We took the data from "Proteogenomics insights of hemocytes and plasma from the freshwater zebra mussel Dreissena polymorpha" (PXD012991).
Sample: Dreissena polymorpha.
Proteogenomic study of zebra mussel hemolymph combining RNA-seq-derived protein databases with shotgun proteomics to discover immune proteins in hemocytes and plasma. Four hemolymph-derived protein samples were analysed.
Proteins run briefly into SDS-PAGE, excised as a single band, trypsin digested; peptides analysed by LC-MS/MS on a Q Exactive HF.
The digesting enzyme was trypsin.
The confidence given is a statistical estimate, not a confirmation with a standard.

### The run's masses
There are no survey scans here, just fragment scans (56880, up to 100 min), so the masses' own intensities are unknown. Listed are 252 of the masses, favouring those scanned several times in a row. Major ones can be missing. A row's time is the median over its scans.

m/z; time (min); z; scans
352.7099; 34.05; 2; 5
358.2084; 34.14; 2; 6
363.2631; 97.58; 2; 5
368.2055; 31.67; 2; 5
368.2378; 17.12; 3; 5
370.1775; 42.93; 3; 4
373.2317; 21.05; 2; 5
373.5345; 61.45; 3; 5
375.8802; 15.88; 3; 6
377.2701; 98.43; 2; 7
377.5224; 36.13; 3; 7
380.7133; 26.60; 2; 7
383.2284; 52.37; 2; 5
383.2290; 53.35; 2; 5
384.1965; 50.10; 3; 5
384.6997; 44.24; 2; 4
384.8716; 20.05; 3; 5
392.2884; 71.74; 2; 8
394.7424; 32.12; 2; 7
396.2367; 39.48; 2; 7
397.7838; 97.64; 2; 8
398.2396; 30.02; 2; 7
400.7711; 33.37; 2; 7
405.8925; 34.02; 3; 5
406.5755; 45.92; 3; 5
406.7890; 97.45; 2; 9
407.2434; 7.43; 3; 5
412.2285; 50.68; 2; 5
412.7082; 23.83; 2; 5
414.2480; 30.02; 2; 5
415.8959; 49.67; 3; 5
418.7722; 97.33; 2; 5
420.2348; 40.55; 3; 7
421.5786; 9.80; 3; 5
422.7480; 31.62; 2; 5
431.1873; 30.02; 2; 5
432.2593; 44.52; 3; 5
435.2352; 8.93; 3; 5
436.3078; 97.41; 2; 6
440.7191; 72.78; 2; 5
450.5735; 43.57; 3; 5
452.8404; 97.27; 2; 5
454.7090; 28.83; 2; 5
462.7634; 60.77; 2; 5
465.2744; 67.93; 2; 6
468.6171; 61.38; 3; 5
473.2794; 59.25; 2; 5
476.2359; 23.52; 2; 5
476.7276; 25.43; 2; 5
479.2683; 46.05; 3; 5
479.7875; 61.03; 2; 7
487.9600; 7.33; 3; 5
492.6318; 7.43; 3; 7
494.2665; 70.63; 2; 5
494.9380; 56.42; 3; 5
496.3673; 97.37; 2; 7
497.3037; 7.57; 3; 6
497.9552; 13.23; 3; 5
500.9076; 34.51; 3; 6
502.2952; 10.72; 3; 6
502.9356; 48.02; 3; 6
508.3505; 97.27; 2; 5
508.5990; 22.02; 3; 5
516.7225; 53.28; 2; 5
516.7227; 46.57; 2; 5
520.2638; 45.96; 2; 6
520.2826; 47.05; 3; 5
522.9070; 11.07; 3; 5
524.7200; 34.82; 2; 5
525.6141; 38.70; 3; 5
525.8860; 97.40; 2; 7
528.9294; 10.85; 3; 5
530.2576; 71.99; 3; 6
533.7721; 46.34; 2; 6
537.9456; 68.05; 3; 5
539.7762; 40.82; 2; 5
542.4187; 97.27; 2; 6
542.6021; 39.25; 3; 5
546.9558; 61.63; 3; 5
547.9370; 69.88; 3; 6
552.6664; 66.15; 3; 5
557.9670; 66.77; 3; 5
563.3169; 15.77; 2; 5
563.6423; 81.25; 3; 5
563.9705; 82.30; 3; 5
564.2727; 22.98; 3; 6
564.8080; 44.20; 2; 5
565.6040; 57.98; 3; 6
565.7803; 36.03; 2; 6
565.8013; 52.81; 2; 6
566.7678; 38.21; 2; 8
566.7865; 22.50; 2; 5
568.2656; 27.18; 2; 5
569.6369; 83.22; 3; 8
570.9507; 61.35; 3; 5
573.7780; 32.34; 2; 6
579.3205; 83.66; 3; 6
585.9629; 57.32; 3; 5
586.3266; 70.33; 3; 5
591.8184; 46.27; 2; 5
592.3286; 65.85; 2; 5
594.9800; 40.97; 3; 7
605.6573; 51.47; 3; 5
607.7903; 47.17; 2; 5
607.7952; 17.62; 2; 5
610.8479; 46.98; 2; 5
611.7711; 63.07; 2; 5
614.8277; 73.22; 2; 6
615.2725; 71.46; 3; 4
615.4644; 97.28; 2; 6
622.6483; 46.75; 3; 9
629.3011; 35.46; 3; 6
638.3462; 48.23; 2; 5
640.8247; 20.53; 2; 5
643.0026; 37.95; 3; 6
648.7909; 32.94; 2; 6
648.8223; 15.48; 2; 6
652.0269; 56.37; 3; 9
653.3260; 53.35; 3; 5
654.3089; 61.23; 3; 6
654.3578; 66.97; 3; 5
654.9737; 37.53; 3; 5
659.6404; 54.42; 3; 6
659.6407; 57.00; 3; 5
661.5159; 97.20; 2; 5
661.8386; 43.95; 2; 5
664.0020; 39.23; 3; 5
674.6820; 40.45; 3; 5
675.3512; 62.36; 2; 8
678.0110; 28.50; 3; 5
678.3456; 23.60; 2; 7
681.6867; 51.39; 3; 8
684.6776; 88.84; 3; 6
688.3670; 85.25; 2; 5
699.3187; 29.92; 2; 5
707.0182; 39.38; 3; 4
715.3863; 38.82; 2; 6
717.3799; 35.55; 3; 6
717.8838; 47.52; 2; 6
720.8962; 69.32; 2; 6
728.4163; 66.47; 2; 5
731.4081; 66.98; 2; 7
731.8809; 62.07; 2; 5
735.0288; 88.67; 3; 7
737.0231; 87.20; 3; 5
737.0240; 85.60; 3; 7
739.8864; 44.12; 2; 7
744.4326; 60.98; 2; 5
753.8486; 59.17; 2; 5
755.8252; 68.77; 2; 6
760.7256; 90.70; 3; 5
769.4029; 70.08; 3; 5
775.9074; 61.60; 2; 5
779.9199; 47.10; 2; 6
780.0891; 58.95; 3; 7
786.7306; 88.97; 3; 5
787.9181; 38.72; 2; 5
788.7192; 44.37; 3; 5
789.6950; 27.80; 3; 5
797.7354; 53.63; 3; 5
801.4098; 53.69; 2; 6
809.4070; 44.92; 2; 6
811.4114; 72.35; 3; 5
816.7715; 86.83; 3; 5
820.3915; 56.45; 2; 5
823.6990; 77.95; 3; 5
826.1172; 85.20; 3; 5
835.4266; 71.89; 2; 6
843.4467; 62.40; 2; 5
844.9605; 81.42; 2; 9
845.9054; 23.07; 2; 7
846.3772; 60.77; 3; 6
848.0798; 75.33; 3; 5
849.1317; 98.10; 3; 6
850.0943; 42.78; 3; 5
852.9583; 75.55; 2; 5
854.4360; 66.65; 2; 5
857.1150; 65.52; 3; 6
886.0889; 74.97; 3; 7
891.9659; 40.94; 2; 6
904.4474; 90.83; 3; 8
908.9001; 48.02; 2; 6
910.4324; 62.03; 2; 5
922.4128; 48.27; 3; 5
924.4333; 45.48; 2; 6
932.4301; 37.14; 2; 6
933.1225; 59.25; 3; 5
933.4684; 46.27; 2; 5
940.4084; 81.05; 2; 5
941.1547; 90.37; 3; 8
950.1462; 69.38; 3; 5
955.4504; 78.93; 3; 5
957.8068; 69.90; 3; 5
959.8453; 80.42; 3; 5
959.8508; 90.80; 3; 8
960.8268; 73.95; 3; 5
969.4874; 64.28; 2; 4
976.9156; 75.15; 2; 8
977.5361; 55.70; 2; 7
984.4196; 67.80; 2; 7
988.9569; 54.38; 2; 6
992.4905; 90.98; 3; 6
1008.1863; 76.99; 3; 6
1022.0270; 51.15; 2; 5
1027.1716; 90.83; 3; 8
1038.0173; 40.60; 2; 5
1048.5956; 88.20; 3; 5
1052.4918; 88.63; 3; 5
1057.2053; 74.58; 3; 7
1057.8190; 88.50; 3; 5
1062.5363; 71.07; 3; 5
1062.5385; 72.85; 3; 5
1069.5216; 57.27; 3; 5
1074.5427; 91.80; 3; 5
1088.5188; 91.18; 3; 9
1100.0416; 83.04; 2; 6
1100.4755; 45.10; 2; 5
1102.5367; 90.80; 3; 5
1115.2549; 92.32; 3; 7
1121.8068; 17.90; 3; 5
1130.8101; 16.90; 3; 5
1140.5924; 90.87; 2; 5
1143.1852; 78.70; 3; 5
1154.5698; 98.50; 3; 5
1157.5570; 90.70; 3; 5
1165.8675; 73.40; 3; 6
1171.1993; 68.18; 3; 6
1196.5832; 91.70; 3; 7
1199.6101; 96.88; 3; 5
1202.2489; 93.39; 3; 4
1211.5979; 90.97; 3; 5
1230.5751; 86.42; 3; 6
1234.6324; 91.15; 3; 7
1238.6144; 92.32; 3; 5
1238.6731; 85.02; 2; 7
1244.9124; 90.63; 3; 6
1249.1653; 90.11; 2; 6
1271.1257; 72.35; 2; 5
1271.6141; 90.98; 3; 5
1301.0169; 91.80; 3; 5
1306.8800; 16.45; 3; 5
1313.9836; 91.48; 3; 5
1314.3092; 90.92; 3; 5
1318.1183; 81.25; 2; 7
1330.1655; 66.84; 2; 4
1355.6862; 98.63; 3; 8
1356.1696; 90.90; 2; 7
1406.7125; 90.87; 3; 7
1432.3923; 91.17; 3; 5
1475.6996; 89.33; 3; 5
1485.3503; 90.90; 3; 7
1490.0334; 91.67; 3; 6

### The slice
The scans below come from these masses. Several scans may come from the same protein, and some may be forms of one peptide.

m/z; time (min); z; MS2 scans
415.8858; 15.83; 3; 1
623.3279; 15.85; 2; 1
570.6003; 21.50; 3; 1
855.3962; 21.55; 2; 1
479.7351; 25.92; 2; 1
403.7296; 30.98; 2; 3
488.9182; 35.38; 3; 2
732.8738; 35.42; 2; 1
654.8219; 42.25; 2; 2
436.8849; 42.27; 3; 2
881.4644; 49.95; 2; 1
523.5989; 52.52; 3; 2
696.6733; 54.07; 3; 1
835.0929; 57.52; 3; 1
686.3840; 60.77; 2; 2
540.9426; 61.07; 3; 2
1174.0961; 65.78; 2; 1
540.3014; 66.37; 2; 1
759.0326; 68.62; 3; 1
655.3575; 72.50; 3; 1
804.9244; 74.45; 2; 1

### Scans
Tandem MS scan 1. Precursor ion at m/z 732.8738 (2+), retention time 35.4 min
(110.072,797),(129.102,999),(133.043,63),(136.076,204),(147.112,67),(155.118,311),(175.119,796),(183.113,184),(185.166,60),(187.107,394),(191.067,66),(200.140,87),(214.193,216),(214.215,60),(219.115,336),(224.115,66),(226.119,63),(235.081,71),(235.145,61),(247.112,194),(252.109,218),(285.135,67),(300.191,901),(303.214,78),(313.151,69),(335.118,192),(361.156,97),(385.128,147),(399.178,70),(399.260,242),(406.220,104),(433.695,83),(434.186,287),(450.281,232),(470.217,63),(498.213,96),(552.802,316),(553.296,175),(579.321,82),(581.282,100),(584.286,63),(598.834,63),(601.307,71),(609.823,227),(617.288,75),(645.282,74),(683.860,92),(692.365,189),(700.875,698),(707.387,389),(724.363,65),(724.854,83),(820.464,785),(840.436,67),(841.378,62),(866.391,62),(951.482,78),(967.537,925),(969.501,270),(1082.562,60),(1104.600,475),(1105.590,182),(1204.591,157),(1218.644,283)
Ion assignments:
110.072,Imm-H
175.119,y1
183.113,b2-CH4SO
219.115,a2
224.115,int(NH-CO)
247.112,b2
252.109,int(NH)
285.135,int(HF)
303.214,y2
361.156,b3
399.178,int(NHF)
450.281,y3
470.217,a4
498.213,b4
552.802,y8²⁺
579.321,y4
581.282,b5-CH4SO
601.307,y9-NH3²⁺
609.823,y9²⁺
617.288,a5
645.282,b5
700.875,precursor-CH4SO²⁺
707.387,y5
724.363,precursor-NH3²⁺
820.464,y6
967.537,y7
1104.600,y8
1218.644,y9
Top hit: M(+15.99)VNHFIQEFKR - 99%

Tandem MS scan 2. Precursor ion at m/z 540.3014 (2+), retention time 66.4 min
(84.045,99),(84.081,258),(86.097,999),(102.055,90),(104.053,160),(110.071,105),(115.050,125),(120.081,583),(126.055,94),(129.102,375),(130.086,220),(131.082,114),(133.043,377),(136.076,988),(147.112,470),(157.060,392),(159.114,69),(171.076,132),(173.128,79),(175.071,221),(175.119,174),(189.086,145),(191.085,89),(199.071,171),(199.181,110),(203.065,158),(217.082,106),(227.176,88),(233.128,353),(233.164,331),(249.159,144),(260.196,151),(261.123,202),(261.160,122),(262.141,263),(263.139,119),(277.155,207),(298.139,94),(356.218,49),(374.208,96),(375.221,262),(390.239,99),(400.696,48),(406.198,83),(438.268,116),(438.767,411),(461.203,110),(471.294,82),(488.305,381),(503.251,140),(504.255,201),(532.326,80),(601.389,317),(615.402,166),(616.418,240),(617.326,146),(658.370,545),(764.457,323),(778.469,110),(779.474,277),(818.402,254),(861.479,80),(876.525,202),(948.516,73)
Ion assignments:
84.045,Imm-E-H2O
84.081,Imm-K-NH3
86.097,Imm-L/I
102.055,a1
129.102,y1-H2O
130.086,y1-NH3
136.076,Imm-Y
147.112,y1
189.086,a2
199.071,b2-H2O
217.082,b2
262.141,y2
298.139,b3-H2O
375.221,y3
390.239,int(YLL)
461.203,b4-H2O
488.305,y4
601.389,y5
764.457,y6
Top hit: ESVYLLLDK - 99%

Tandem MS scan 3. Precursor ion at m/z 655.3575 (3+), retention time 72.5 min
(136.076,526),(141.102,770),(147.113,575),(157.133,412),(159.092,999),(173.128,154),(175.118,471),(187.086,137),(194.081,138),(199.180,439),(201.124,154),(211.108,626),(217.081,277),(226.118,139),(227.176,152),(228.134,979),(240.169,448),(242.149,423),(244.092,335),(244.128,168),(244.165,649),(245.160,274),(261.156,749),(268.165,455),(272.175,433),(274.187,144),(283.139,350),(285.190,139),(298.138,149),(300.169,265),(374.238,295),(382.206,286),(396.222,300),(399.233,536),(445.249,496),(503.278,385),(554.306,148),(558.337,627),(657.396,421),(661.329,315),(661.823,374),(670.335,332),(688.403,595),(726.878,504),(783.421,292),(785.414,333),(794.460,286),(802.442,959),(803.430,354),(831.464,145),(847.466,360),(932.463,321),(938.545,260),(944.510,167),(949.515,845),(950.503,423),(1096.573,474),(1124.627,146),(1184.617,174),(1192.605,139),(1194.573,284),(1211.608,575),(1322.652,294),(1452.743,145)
Ion assignments:
147.113,y1
199.180,int(LL-CO)
211.108,b2-NH3
227.176,int(LL)
228.134,b2
242.149,int(LQ)
244.092,int(QD)
244.128,y2-NH3
261.156,y2
285.190,int(K(+43.01)L)
300.169,int(QK(+43.01))
374.238,y3
382.206,b3-NH3
399.233,b3
503.278,y4
661.329,y11-H2O²⁺
661.823,y11-NH3²⁺
670.335,y11²⁺
688.403,y6
726.878,y12²⁺
783.421,y13²⁺
785.414,y7-NH3
802.442,y7
949.515,y8
1096.573,y9
1194.573,y10-NH3
1211.608,y10
1322.652,y11-NH3
1452.743,y12
Top hit: VQK(+43.01)LLQDFFNGKELNK - 90%

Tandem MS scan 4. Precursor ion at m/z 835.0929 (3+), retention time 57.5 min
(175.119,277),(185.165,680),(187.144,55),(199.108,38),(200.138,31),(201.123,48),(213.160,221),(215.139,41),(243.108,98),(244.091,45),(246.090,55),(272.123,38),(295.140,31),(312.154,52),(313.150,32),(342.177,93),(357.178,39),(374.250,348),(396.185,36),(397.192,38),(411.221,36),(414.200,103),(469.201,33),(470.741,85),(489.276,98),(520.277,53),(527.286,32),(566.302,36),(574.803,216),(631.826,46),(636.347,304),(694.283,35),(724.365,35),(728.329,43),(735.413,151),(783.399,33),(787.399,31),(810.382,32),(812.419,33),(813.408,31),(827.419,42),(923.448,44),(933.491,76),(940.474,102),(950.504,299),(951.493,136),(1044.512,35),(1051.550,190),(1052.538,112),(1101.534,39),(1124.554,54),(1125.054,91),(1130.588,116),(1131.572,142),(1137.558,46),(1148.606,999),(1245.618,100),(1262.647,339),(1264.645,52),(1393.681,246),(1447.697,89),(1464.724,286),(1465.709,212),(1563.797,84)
Ion assignments:
175.119,y1
185.165,a2
199.108,int(PT)
200.138,int(AK)
201.123,int(TV)
213.160,b2
243.108,int(NQ)
244.091,int(GDA)
246.090,int(MN)
272.123,int(VGD)
295.140,int(NPT-H2O)
313.150,int(NPT)
342.177,int(NQV)
374.250,y3
414.200,int(PTNT)
470.741,b9²⁺
489.276,y4
520.277,b10²⁺
527.286,b6
566.302,y10-NH3²⁺
574.803,y10²⁺
631.826,y11²⁺
636.347,y5
724.365,y13-NH3²⁺
735.413,y6
812.419,b8
923.448,b9-NH3
933.491,y8-NH3
940.474,b9
950.504,y8
1051.550,y9
1130.588,y10-H2O
1131.572,y10-NH3
1137.558,y21-NH3²⁺
1148.606,y10
1245.618,y11-NH3
1262.647,y11
1393.681,y12
1447.697,y13-NH3
1464.724,y13
1563.797,y14
Top hit: LVGDAAK(+43.01)NQVAMNPTNTVFDAKR - 85% / something else - 15%

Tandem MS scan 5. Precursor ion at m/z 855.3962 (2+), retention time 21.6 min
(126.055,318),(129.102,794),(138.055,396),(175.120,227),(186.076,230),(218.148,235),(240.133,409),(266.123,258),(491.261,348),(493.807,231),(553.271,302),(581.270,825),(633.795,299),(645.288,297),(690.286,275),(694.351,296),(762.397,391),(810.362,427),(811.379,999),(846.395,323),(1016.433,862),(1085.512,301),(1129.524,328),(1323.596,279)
Ion assignments:
129.102,y1-H2O
218.148,y2
240.133,b3-H2O
491.261,y4
553.271,a6
581.270,b6
633.795,y10²⁺
690.286,b12²⁺
694.351,b7
811.379,y14-NH3²⁺
846.395,precursor-H2O²⁺
1016.433,y8
1129.524,y9
1323.596,y11
Top hit: ASVEGHLNNC(+57.02)HC(+57.02)LAK - 99%

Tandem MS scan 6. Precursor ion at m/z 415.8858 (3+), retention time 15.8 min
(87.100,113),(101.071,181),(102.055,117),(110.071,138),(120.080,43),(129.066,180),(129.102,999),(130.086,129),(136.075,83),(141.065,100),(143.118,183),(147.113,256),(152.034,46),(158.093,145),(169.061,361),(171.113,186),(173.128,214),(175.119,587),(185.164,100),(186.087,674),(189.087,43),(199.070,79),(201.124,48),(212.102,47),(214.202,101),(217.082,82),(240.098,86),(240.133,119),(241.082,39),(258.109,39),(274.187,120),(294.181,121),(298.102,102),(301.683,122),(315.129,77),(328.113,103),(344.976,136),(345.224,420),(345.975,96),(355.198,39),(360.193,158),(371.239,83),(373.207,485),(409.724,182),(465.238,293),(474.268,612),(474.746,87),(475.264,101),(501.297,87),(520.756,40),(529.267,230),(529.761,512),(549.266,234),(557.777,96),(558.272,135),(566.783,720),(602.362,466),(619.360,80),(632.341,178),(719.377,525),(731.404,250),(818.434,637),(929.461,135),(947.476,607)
Ion assignments:
101.071,Imm-Q
102.055,Imm-E
143.118,a2
158.093,y1-NH3
171.113,b2
175.119,y1
186.087,int(GQ)
189.087,int(ES-CO)
199.070,int(ES-H2O)
217.082,int(ES)
240.098,int(QE-H2O)
258.109,int(QE)
274.187,y2
301.683,y5²⁺
315.129,int(GQE)
345.224,y3
409.724,y7²⁺
465.238,y8-H2O²⁺
474.268,y4
529.267,y9-H2O²⁺
529.761,y9-NH3²⁺
557.777,y10-H2O²⁺
558.272,y10-NH3²⁺
566.783,y10²⁺
602.362,y5
731.404,y6
818.434,y7
929.461,y8-H2O
947.476,y8
Top hit: LGQESEKEAVR - 99%

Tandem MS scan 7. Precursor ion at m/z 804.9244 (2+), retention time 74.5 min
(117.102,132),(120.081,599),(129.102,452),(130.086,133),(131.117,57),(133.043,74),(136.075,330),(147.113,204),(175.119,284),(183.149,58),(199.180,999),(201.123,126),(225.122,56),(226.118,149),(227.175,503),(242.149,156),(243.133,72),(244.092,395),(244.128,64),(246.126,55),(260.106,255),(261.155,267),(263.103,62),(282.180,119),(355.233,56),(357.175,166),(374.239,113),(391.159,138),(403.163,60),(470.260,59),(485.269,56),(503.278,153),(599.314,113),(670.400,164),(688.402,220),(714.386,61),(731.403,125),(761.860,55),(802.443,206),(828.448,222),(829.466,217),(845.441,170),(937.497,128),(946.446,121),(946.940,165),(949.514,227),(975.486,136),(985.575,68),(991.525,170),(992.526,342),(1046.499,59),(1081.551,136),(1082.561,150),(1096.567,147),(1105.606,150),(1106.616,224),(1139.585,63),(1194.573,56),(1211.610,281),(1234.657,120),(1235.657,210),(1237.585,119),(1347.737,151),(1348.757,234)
Against scan 3, the neutral mass is about 355.22 Da lighter. Recurring here: scan 3's y1, y2, y3 and y4.
Ion assignments:
120.081,Imm-F
129.102,y1-H2O
130.086,y1-NH3
147.113,y1
199.180,a2
227.175,b2
244.128,y2-NH3
261.155,y2
355.233,b3
357.175,int(LQD)
374.239,y3
391.159,int(QDF)
470.260,b4
485.269,y4-H2O
503.278,y4
599.314,b5-H2O
714.386,y6-NH3
731.403,y6
845.441,y7
975.486,y8-NH3
992.526,y8
1139.585,y9
1237.585,y10-NH3
Top hit: LLQDFFNGK(+43.01)ELNK - 90%

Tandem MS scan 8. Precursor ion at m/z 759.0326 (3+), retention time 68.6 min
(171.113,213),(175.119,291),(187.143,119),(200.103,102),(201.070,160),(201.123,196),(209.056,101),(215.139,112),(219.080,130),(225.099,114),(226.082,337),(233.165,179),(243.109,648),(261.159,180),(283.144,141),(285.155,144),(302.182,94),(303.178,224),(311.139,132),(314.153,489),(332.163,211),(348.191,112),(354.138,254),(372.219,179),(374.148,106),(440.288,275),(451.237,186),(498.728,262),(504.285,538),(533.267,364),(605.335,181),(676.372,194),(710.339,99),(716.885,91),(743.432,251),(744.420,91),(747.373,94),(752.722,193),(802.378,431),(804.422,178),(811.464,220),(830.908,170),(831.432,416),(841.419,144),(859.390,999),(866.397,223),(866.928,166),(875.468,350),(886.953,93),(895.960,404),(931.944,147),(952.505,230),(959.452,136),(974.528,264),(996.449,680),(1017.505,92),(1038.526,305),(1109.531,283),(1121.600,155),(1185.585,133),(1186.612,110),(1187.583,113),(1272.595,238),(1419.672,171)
Ion assignments:
171.113,b2
175.119,y1
200.103,int(AGA)
285.155,b3
303.178,y2
374.148,int(NQM)
498.728,y9²⁺
533.267,y4
710.339,y12²⁺
830.908,y15²⁺
859.390,y8
931.944,y17²⁺
996.449,y9
1109.531,y10
1272.595,y11
1419.672,y12
Top hit: AVNQMAGALFYLHGPGDTEQR - 99%

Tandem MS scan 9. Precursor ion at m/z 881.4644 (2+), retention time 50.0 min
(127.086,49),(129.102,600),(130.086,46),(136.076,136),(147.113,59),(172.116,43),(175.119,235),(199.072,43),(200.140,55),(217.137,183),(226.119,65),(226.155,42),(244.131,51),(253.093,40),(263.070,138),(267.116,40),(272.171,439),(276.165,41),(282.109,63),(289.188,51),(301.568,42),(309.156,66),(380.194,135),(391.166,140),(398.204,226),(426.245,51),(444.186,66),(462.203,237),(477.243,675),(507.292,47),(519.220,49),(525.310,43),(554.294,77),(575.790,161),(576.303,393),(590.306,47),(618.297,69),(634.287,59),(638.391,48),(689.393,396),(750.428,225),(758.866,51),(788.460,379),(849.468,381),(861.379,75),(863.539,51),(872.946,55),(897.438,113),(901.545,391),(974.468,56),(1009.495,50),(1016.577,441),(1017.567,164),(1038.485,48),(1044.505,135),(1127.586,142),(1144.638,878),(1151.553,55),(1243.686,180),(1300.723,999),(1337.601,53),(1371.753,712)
Ion assignments:
175.119,y1
199.072,b2-CH4SO
200.140,int(KA)
244.131,int(DK)
263.070,b2
276.165,y2
391.166,b3
398.204,b4-CH4SO
444.186,b4-H2O
462.203,b4
477.243,y5
519.220,b5
554.294,b6-CH4SO
576.303,y6
618.297,b6
689.393,y7
750.428,y15²⁺
788.460,y8
849.468,precursor-CH4SO²⁺
861.379,b8
872.946,precursor-NH3²⁺
901.545,y9
974.468,b9
1016.577,y10
1127.586,y11-NH3
1144.638,y11
1243.686,y12
1300.723,y13
1371.753,y14
Top hit: M(+15.99)DKAGVQDIVLVGGSTR - 99%

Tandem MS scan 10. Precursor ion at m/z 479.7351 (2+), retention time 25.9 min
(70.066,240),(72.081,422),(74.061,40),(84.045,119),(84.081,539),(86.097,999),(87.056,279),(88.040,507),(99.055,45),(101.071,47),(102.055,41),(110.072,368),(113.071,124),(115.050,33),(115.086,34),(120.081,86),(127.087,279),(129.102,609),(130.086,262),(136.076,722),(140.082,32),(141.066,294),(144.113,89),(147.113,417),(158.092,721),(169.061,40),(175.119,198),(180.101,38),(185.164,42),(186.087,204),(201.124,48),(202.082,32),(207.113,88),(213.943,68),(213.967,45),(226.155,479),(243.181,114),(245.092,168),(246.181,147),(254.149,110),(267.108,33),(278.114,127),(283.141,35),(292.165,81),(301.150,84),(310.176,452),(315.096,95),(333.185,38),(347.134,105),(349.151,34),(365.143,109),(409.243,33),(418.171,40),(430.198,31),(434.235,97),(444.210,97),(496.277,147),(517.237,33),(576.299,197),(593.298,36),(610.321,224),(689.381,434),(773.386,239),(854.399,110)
Ion assignments:
72.081,Imm-V
84.081,Imm-K-NH3
87.056,a1
129.102,y1-H2O
130.086,y1-NH3
136.076,Imm-Y
147.113,y1
158.092,a2
169.061,b2-NH3
186.087,b2
283.141,int(NSV-H2O)
292.165,y2-H2O
301.150,int(NSV)
310.176,y2
347.134,int(YNS-H2O)
349.151,b3
365.143,int(YNS)
409.243,y3
496.277,y4
593.298,y5-NH3
610.321,y5
773.386,y6
Top hit: NAYNSVYK - 99%

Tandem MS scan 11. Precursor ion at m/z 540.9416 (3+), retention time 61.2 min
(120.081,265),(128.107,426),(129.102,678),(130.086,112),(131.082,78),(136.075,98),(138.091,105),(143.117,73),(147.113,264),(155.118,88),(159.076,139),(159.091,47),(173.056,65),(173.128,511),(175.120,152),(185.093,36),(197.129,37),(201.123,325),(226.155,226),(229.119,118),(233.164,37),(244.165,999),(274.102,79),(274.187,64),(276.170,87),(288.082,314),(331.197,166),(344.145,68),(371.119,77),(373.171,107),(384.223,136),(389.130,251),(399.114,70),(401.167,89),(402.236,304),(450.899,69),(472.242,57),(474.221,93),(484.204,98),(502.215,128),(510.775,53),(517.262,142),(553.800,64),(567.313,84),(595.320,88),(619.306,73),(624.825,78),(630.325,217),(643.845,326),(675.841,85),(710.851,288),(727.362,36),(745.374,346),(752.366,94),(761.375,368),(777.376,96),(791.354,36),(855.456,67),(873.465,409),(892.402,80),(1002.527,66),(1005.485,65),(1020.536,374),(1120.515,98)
Ion assignments:
120.081,Imm-F
129.102,y1-H2O
130.086,y1-NH3
131.082,int(TG-CO)
147.113,y1
159.076,int(TG)
173.056,int(GD)
173.128,a2
185.093,int(SP)
201.123,b2
226.155,y2-H2O
229.119,int(DL)
244.165,y2
274.102,int(TGD)
276.170,int(FK)
288.082,int(GDD)
331.197,y3
344.145,int(DDL)
373.171,b4
384.223,y4-H2O
389.130,int(TGDD)
401.167,int(GDDL)
402.236,y4
472.242,int(KDID)
510.775,y9²⁺
517.262,y5
567.313,y10²⁺
624.825,y11²⁺
710.851,y13²⁺
727.362,y7-H2O
745.374,y7
752.366,y14-H2O²⁺
761.375,y14²⁺
855.456,y8-H2O
873.465,y8
1002.527,y9-H2O
1020.536,y9
Top hit: VTGDDLFKDIDASPK - 75% / something else - 25%

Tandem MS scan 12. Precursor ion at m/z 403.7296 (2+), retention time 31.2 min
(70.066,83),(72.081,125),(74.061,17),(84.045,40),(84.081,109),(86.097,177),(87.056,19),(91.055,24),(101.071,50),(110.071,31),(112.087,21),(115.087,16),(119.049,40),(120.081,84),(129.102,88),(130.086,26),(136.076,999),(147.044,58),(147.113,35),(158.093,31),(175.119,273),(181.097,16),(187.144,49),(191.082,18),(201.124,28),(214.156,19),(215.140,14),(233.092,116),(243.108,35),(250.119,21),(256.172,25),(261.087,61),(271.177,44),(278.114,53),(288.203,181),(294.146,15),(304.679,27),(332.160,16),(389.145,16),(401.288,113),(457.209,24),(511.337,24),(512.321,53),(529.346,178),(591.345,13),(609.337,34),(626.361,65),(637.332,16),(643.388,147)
Ion assignments:
72.081,Imm-V
86.097,Imm-L/I
87.056,Imm-N
112.087,Imm-R-NH3
136.076,Imm-Y
158.093,y1-NH3
175.119,y1
250.119,a2
261.087,b2-NH3
271.177,y2-NH3
278.114,b2
288.203,y2
512.321,y5-NH3
529.346,y5
626.361,y6-NH3
643.388,y6
Top hit: YNAAVLR - 85% / something else - 15%

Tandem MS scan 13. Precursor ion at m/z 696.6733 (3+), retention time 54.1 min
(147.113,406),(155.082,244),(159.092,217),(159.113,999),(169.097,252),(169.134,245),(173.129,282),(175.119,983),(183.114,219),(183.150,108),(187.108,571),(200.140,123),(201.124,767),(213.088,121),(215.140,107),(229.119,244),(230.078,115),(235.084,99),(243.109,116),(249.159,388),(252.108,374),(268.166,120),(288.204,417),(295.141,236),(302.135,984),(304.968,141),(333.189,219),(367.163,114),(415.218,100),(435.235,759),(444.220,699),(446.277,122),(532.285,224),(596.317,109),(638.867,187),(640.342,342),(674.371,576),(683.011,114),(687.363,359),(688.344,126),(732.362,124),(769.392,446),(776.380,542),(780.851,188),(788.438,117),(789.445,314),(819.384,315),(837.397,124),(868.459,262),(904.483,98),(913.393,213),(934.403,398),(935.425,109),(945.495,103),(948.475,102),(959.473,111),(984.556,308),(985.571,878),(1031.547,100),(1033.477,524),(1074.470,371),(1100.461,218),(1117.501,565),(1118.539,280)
Ion assignments: none
Top hit: unidentified

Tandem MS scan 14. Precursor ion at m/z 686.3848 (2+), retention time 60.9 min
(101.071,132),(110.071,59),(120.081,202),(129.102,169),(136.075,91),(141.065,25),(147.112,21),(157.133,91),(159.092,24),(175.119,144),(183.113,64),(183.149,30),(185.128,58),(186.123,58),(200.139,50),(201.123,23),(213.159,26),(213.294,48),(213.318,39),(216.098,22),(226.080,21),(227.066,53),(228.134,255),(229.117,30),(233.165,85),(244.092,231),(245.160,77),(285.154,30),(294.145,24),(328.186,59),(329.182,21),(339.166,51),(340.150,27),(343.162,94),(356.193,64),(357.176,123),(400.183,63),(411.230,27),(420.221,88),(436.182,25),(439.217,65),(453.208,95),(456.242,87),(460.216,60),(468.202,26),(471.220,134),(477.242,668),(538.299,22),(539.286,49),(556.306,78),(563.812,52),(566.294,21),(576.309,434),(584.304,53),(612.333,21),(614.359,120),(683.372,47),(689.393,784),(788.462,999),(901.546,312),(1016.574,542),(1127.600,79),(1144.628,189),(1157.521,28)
Relative to scan 9, the neutral mass is about 390.16 Da lighter. Recurring here: that scan's y1, y5, y6, y7, y8, y9, y10 and y11. Shifted by that mass: scan 9's b6 to 228.134 (b3 here), b8 to 471.220 (b5 here), b9 to 584.304 (b6 here).
Ion assignments:
101.071,a2
175.119,y1
200.139,a3
201.123,int(DI-CO)
213.159,int(IV)
216.098,int(QD-CO)
228.134,b3
229.117,int(DI)
244.092,int(QD)
285.154,int(GVQ)
328.186,int(DIV)
339.166,b4-NH3
343.162,int(VQD)
356.193,b4
357.176,int(QDI)
400.183,int(GVQD)
420.221,y4
453.208,b5-H2O
456.242,int(VQDI)
460.216,y5-NH3
471.220,b5
477.242,y5
556.306,a6
563.812,y11-H2O²⁺
566.294,b6-H2O
576.309,y6
584.304,b6
683.372,b7
689.393,y7
788.462,y8
901.546,y9
1016.574,y10
1127.600,y11-NH3
1144.628,y11
Top hit: AGVQDIVLVGGSTR - 99%

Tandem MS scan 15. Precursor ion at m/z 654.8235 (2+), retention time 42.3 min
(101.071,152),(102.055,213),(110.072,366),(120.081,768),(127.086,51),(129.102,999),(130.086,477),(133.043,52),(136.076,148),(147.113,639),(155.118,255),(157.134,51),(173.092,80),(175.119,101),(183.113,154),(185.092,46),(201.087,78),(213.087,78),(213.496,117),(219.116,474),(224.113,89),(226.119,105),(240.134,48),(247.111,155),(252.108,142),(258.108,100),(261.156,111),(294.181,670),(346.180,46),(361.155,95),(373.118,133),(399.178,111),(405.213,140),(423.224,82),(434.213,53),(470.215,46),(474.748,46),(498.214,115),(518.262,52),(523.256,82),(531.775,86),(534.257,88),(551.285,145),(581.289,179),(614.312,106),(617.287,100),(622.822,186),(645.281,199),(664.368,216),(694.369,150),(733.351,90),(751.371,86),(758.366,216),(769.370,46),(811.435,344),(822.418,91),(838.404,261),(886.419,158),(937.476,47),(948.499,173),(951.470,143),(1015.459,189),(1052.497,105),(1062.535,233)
Compared with scan 1, the neutral mass is about 156.10 Da lighter. Shared peaks include scan 1's b2, b3, b4 and b5. Moved by the same mass: that scan's y2 to 147.113 (y1 here), y3 to 294.181 (y2 here), y4 to 423.224 (y3 here), y5 to 551.285 (y4 here), y6 to 664.368 (y5 here).
Ion assignments:
101.071,Imm-Q
102.055,Imm-E
110.072,Imm-H
120.081,Imm-F
129.102,y1-H2O
130.086,y1-NH3
147.113,y1
183.113,b2-CH4SO
219.116,a2
224.113,int(NH-CO)
247.111,b2
252.108,int(NH)
258.108,int(QE)
294.181,y2
361.155,b3
399.178,int(NHF)
405.213,y3-H2O
423.224,y3
434.213,b4-CH4SO
470.215,a4
474.748,y7²⁺
498.214,b4
518.262,int(FIQE)
523.256,y8-NH3²⁺
531.775,y8²⁺
534.257,y4-NH3
551.285,y4
617.287,a5
622.822,precursor-CH4SO²⁺
645.281,b5
664.368,y5
694.369,b6-CH4SO
758.366,b6
811.435,y6
886.419,b7
948.499,y7
951.470,b8-CH4SO
1015.459,b8
1062.535,y8
Top hit: M(+15.99)VNHFIQEFK - 99%

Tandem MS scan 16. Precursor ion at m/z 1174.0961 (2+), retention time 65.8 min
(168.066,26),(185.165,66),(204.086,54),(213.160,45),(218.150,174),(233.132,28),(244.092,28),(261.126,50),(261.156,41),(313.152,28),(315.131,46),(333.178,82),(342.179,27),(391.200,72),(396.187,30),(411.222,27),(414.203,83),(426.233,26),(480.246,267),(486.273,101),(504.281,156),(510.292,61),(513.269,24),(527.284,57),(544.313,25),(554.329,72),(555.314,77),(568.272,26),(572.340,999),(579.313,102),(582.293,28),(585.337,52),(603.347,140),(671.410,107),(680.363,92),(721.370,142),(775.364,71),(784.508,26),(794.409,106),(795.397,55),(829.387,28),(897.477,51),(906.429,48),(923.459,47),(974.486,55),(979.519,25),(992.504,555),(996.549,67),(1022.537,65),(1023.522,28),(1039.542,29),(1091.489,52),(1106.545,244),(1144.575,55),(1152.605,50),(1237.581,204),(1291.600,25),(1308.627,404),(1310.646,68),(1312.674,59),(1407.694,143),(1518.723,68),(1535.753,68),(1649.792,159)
Ion assignments: none
Top hit: no peptide assigned

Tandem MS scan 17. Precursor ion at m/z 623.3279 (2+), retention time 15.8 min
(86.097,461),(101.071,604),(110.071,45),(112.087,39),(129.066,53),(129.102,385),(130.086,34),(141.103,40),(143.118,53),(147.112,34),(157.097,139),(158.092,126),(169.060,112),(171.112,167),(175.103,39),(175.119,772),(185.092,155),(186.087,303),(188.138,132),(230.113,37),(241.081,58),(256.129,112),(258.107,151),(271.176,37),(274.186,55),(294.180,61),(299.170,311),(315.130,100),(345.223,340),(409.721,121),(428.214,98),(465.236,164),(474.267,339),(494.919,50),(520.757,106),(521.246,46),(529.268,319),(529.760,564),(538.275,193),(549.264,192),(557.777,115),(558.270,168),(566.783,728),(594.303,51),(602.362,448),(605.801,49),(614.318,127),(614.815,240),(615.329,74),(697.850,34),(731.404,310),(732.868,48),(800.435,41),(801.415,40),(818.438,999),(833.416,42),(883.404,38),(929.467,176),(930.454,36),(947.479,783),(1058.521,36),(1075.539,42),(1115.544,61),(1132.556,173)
The same neutral mass as scan 6, at another charge and at about the same time. Shared peaks include that scan's y3, y4, y5, y6, y7, y7²⁺, y8 and y10²⁺.
Ion assignments:
86.097,Imm-L/I
101.071,Imm-Q
112.087,Imm-R-NH3
143.118,a2
158.092,y1-NH3
171.112,b2
175.119,y1
186.087,int(GQ)
230.113,int(QE-CO)
258.107,int(QE)
271.176,a3
274.186,y2
299.170,b3
315.130,int(GQE)
345.223,y3
409.721,y7²⁺
428.214,b4
465.236,y8-H2O²⁺
474.267,y4
529.268,y9-H2O²⁺
529.760,y9-NH3²⁺
538.275,y9²⁺
557.777,y10-H2O²⁺
558.270,y10-NH3²⁺
566.783,y10²⁺
602.362,y5
614.318,precursor-H2O²⁺
614.815,precursor-NH3²⁺
731.404,y6
801.415,y7-NH3
818.438,y7
929.467,y8-H2O
930.454,y8-NH3
947.479,y8
1058.521,y9-NH3
1075.539,y9
1132.556,y10
Top hit: LGQESEKEAVR - 99%

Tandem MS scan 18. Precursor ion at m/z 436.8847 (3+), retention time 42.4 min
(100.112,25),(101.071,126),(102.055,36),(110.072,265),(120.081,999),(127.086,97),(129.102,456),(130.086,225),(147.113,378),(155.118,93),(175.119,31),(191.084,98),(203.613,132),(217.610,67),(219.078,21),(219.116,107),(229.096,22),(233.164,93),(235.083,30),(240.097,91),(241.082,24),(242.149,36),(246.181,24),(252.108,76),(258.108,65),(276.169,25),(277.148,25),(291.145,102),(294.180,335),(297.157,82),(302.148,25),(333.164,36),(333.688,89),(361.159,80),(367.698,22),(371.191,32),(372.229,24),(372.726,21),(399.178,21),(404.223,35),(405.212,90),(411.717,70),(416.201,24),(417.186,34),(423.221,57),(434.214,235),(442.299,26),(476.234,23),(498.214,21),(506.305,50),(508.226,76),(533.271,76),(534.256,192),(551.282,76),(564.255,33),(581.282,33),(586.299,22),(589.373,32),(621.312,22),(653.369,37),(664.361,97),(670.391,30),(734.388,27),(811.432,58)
Same neutral mass as scan 15, in a different charge state and at about the same time. Shared peaks include scan 15's b3, b4, y1, y2, y3, y4, y5 and y6.
Ion assignments:
101.071,Imm-Q
102.055,Imm-E
110.072,Imm-H
120.081,Imm-F
129.102,y1-H2O
130.086,y1-NH3
147.113,y1
219.116,a2
229.096,b2-H2O
240.097,int(QE-H2O)
242.149,int(IQ)
252.108,int(NH)
258.108,int(QE)
276.169,y2-H2O
294.180,y2
297.157,b3-CH4SO
333.164,a3
361.159,b3
371.191,int(IQE)
399.178,int(NHF)
405.212,y3-H2O
423.221,y3
434.214,b4-CH4SO
498.214,b4
533.271,y4-H2O
534.256,y4-NH3
551.282,y4
581.282,b5-CH4SO
664.361,y5
811.432,y6
Top hit: M(+15.99)VNHFIQEFK - 99%

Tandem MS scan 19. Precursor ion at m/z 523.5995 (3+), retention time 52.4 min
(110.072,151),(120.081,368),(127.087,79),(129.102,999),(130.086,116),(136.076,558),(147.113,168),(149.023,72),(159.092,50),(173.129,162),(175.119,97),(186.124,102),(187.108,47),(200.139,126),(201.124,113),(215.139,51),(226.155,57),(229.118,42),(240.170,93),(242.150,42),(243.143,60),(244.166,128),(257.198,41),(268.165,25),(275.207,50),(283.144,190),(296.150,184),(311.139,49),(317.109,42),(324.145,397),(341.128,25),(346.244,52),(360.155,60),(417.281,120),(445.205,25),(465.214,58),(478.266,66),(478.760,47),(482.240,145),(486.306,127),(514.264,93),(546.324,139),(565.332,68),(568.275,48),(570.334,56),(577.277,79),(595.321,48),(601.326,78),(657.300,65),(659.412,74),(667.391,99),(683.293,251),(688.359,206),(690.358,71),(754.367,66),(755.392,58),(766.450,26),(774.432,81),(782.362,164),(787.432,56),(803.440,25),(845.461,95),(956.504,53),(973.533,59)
Ion assignments:
110.072,Imm-H
120.081,Imm-F
129.102,y1-H2O
130.086,y1-NH3
147.113,y1
159.092,Imm-W
226.155,y2-H2O
243.143,int(GGK)
244.166,y2
296.150,a2
317.109,int(SDGG)
324.145,b2
360.155,int(PFD)
486.306,y5
601.326,y6
683.293,b5
688.359,y7
754.367,a6
782.362,b6
787.432,y8
Top hit: HWPFDVVSDGGKPK - 99%
Apparently also in the isolation window: QRYEILTPNAIPR, 3+, precursor 524.29. Ions: y1 175.119, y5 570.334, y6 667.391, b5 690.358, b6 803.440

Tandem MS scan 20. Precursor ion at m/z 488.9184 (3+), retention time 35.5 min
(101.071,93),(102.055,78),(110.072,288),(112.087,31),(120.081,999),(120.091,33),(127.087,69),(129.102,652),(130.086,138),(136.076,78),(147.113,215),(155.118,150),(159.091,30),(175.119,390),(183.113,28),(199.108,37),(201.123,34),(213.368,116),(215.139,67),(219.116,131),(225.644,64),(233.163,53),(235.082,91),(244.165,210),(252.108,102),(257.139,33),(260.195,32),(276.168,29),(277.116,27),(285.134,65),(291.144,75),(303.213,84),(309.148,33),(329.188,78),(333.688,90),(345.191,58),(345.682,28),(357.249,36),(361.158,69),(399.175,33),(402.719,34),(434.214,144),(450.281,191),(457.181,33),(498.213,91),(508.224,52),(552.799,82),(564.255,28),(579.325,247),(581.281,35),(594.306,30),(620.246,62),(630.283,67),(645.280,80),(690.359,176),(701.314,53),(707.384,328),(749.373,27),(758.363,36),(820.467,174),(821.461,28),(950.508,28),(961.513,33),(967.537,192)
Same neutral mass as scan 1, at another charge and at about the same time. The peaks in common include scan 1's y1, y2, y3, y4, y5, y6, y7 and y8²⁺.
Ion assignments:
101.071,Imm-Q
102.055,Imm-E
110.072,Imm-H
112.087,Imm-R-NH3
120.081,Imm-F
175.119,y1
183.113,b2-CH4SO
219.116,a2
225.644,y3²⁺
252.108,int(NH)
257.139,int(HF-CO)
277.116,int(EF)
285.134,int(HF)
303.213,y2
345.191,y5-H2O²⁺
345.682,y5-NH3²⁺
361.158,b3
399.175,int(NHF)
434.214,b4-CH4SO
450.281,y3
498.213,b4
552.799,y8²⁺
579.325,y4
581.281,b5-CH4SO
645.280,b5
690.359,y5-NH3
707.384,y5
758.363,b6
820.467,y6
950.508,y7-NH3
967.537,y7
Top hit: M(+15.99)VNHFIQEFKR - 99%

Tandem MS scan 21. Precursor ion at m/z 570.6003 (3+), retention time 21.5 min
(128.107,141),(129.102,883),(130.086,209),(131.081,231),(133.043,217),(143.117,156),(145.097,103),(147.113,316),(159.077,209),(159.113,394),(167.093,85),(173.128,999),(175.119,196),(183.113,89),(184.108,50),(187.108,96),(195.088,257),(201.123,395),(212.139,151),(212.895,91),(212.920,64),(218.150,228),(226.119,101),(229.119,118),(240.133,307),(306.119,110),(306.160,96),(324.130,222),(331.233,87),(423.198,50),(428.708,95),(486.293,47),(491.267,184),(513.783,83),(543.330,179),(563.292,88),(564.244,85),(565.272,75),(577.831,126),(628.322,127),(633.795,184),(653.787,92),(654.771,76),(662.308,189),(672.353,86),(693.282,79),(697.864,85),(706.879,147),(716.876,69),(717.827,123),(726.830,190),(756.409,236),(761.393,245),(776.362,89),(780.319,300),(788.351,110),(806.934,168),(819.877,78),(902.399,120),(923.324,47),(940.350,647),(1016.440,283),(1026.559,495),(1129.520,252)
The same neutral mass as scan 5, at another charge and at about the same time. The peaks in common include scan 5's y2, y4, y8, y9 and y10²⁺.
Ion assignments:
129.102,y1-H2O
130.086,y1-NH3
131.081,a2
133.043,Imm-C(cam)
147.113,y1
159.077,b2
201.123,y2-NH3
218.150,y2
240.133,b3-H2O
306.119,int(EGH-H2O)
324.130,int(EGH)
331.233,y3
423.198,int(VEGH)
491.267,y4
565.272,y9²⁺
628.322,y5
633.795,y10²⁺
653.787,y11-NH3²⁺
662.308,y11²⁺
717.827,y12-H2O²⁺
726.830,y12²⁺
776.362,y13²⁺
788.351,y6
819.877,y14²⁺
902.399,y7
1016.440,y8
1129.520,y9
Top hit: ASVEGHLNNC(+57.02)HC(+57.02)LAK - 99%

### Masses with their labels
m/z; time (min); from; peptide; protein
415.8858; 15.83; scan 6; LGQESEKEAVR; Uncharacterized protein (A0A9D4MVU8)
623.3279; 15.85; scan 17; LGQESEKEAVR; Uncharacterized protein (A0A9D4MVU8)
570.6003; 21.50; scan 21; ASVEGHLNNC(+57.02)HC(+57.02)LAK; Uncharacterized protein (A0A9D4MVU8)
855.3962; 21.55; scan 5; ASVEGHLNNC(+57.02)HC(+57.02)LAK; Uncharacterized protein (A0A9D4MVU8)
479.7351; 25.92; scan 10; NAYNSVYK; Uncharacterized protein (A0A9D4MVU8)
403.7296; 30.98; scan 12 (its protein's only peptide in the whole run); YNAAVLR; Uncharacterized protein (A0A9D4IHB7) (rests on one peptide)
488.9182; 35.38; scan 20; M(+15.99)VNHFIQEFKR; Heat shock protein 70 (A0A9D3YM93)
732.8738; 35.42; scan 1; M(+15.99)VNHFIQEFKR; Heat shock protein 70 (A0A9D3YM93)
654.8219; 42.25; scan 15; M(+15.99)VNHFIQEFK; Heat shock protein 70 (A0A9D3YM93)
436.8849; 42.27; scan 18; M(+15.99)VNHFIQEFK; Heat shock protein 70 (A0A9D3YM93)
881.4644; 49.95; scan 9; M(+15.99)DKAGVQDIVLVGGSTR; Heat shock protein 70 (A0A9D3YM93)
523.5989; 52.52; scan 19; HWPFDVVSDGGKPK; Heat shock protein 70 (A0A9D3YM93)
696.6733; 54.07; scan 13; unknown; -
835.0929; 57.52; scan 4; LVGDAAK(+43.01)NQVAMNPTNTVFDAKR; Heat shock protein 70 (A0A9D3YM93)
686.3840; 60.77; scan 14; AGVQDIVLVGGSTR; Heat shock protein 70 (A0A9D3YM93)
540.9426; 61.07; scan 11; VTGDDLFKDIDASPK (uncertain); -
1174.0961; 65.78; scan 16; unknown; -
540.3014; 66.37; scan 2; ESVYLLLDK; Uncharacterized protein (A0A9D4MVU8)
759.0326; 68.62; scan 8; AVNQMAGALFYLHGPGDTEQR; Uncharacterized protein (A0A9D4MVU8)
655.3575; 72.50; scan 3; VQK(+43.01)LLQDFFNGKELNK; Heat shock protein 70 (A0A9D3YM93)
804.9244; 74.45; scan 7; LLQDFFNGK(+43.01)ELNK; Heat shock protein 70 (A0A9D3YM93)

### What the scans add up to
- Scans 1, 3, 4, 7, 9, 14, 15, 18, 19 and 20: 8 peptides of Heat shock protein 70 (DPMN_076441, A0A9D3YM93). These scans cover residues 50-72, 89-102, 237-247, 326-342 and 346-361 of its 445 residues.
- Scans 2, 5, 6, 8, 10, 17 and 21: 5 peptides of Uncharacterized protein (DPMN_007433, A0A9D4MVU8). These scans cover residues 62-97, 112-122, 125-133 and 157-164 of its 168 residues.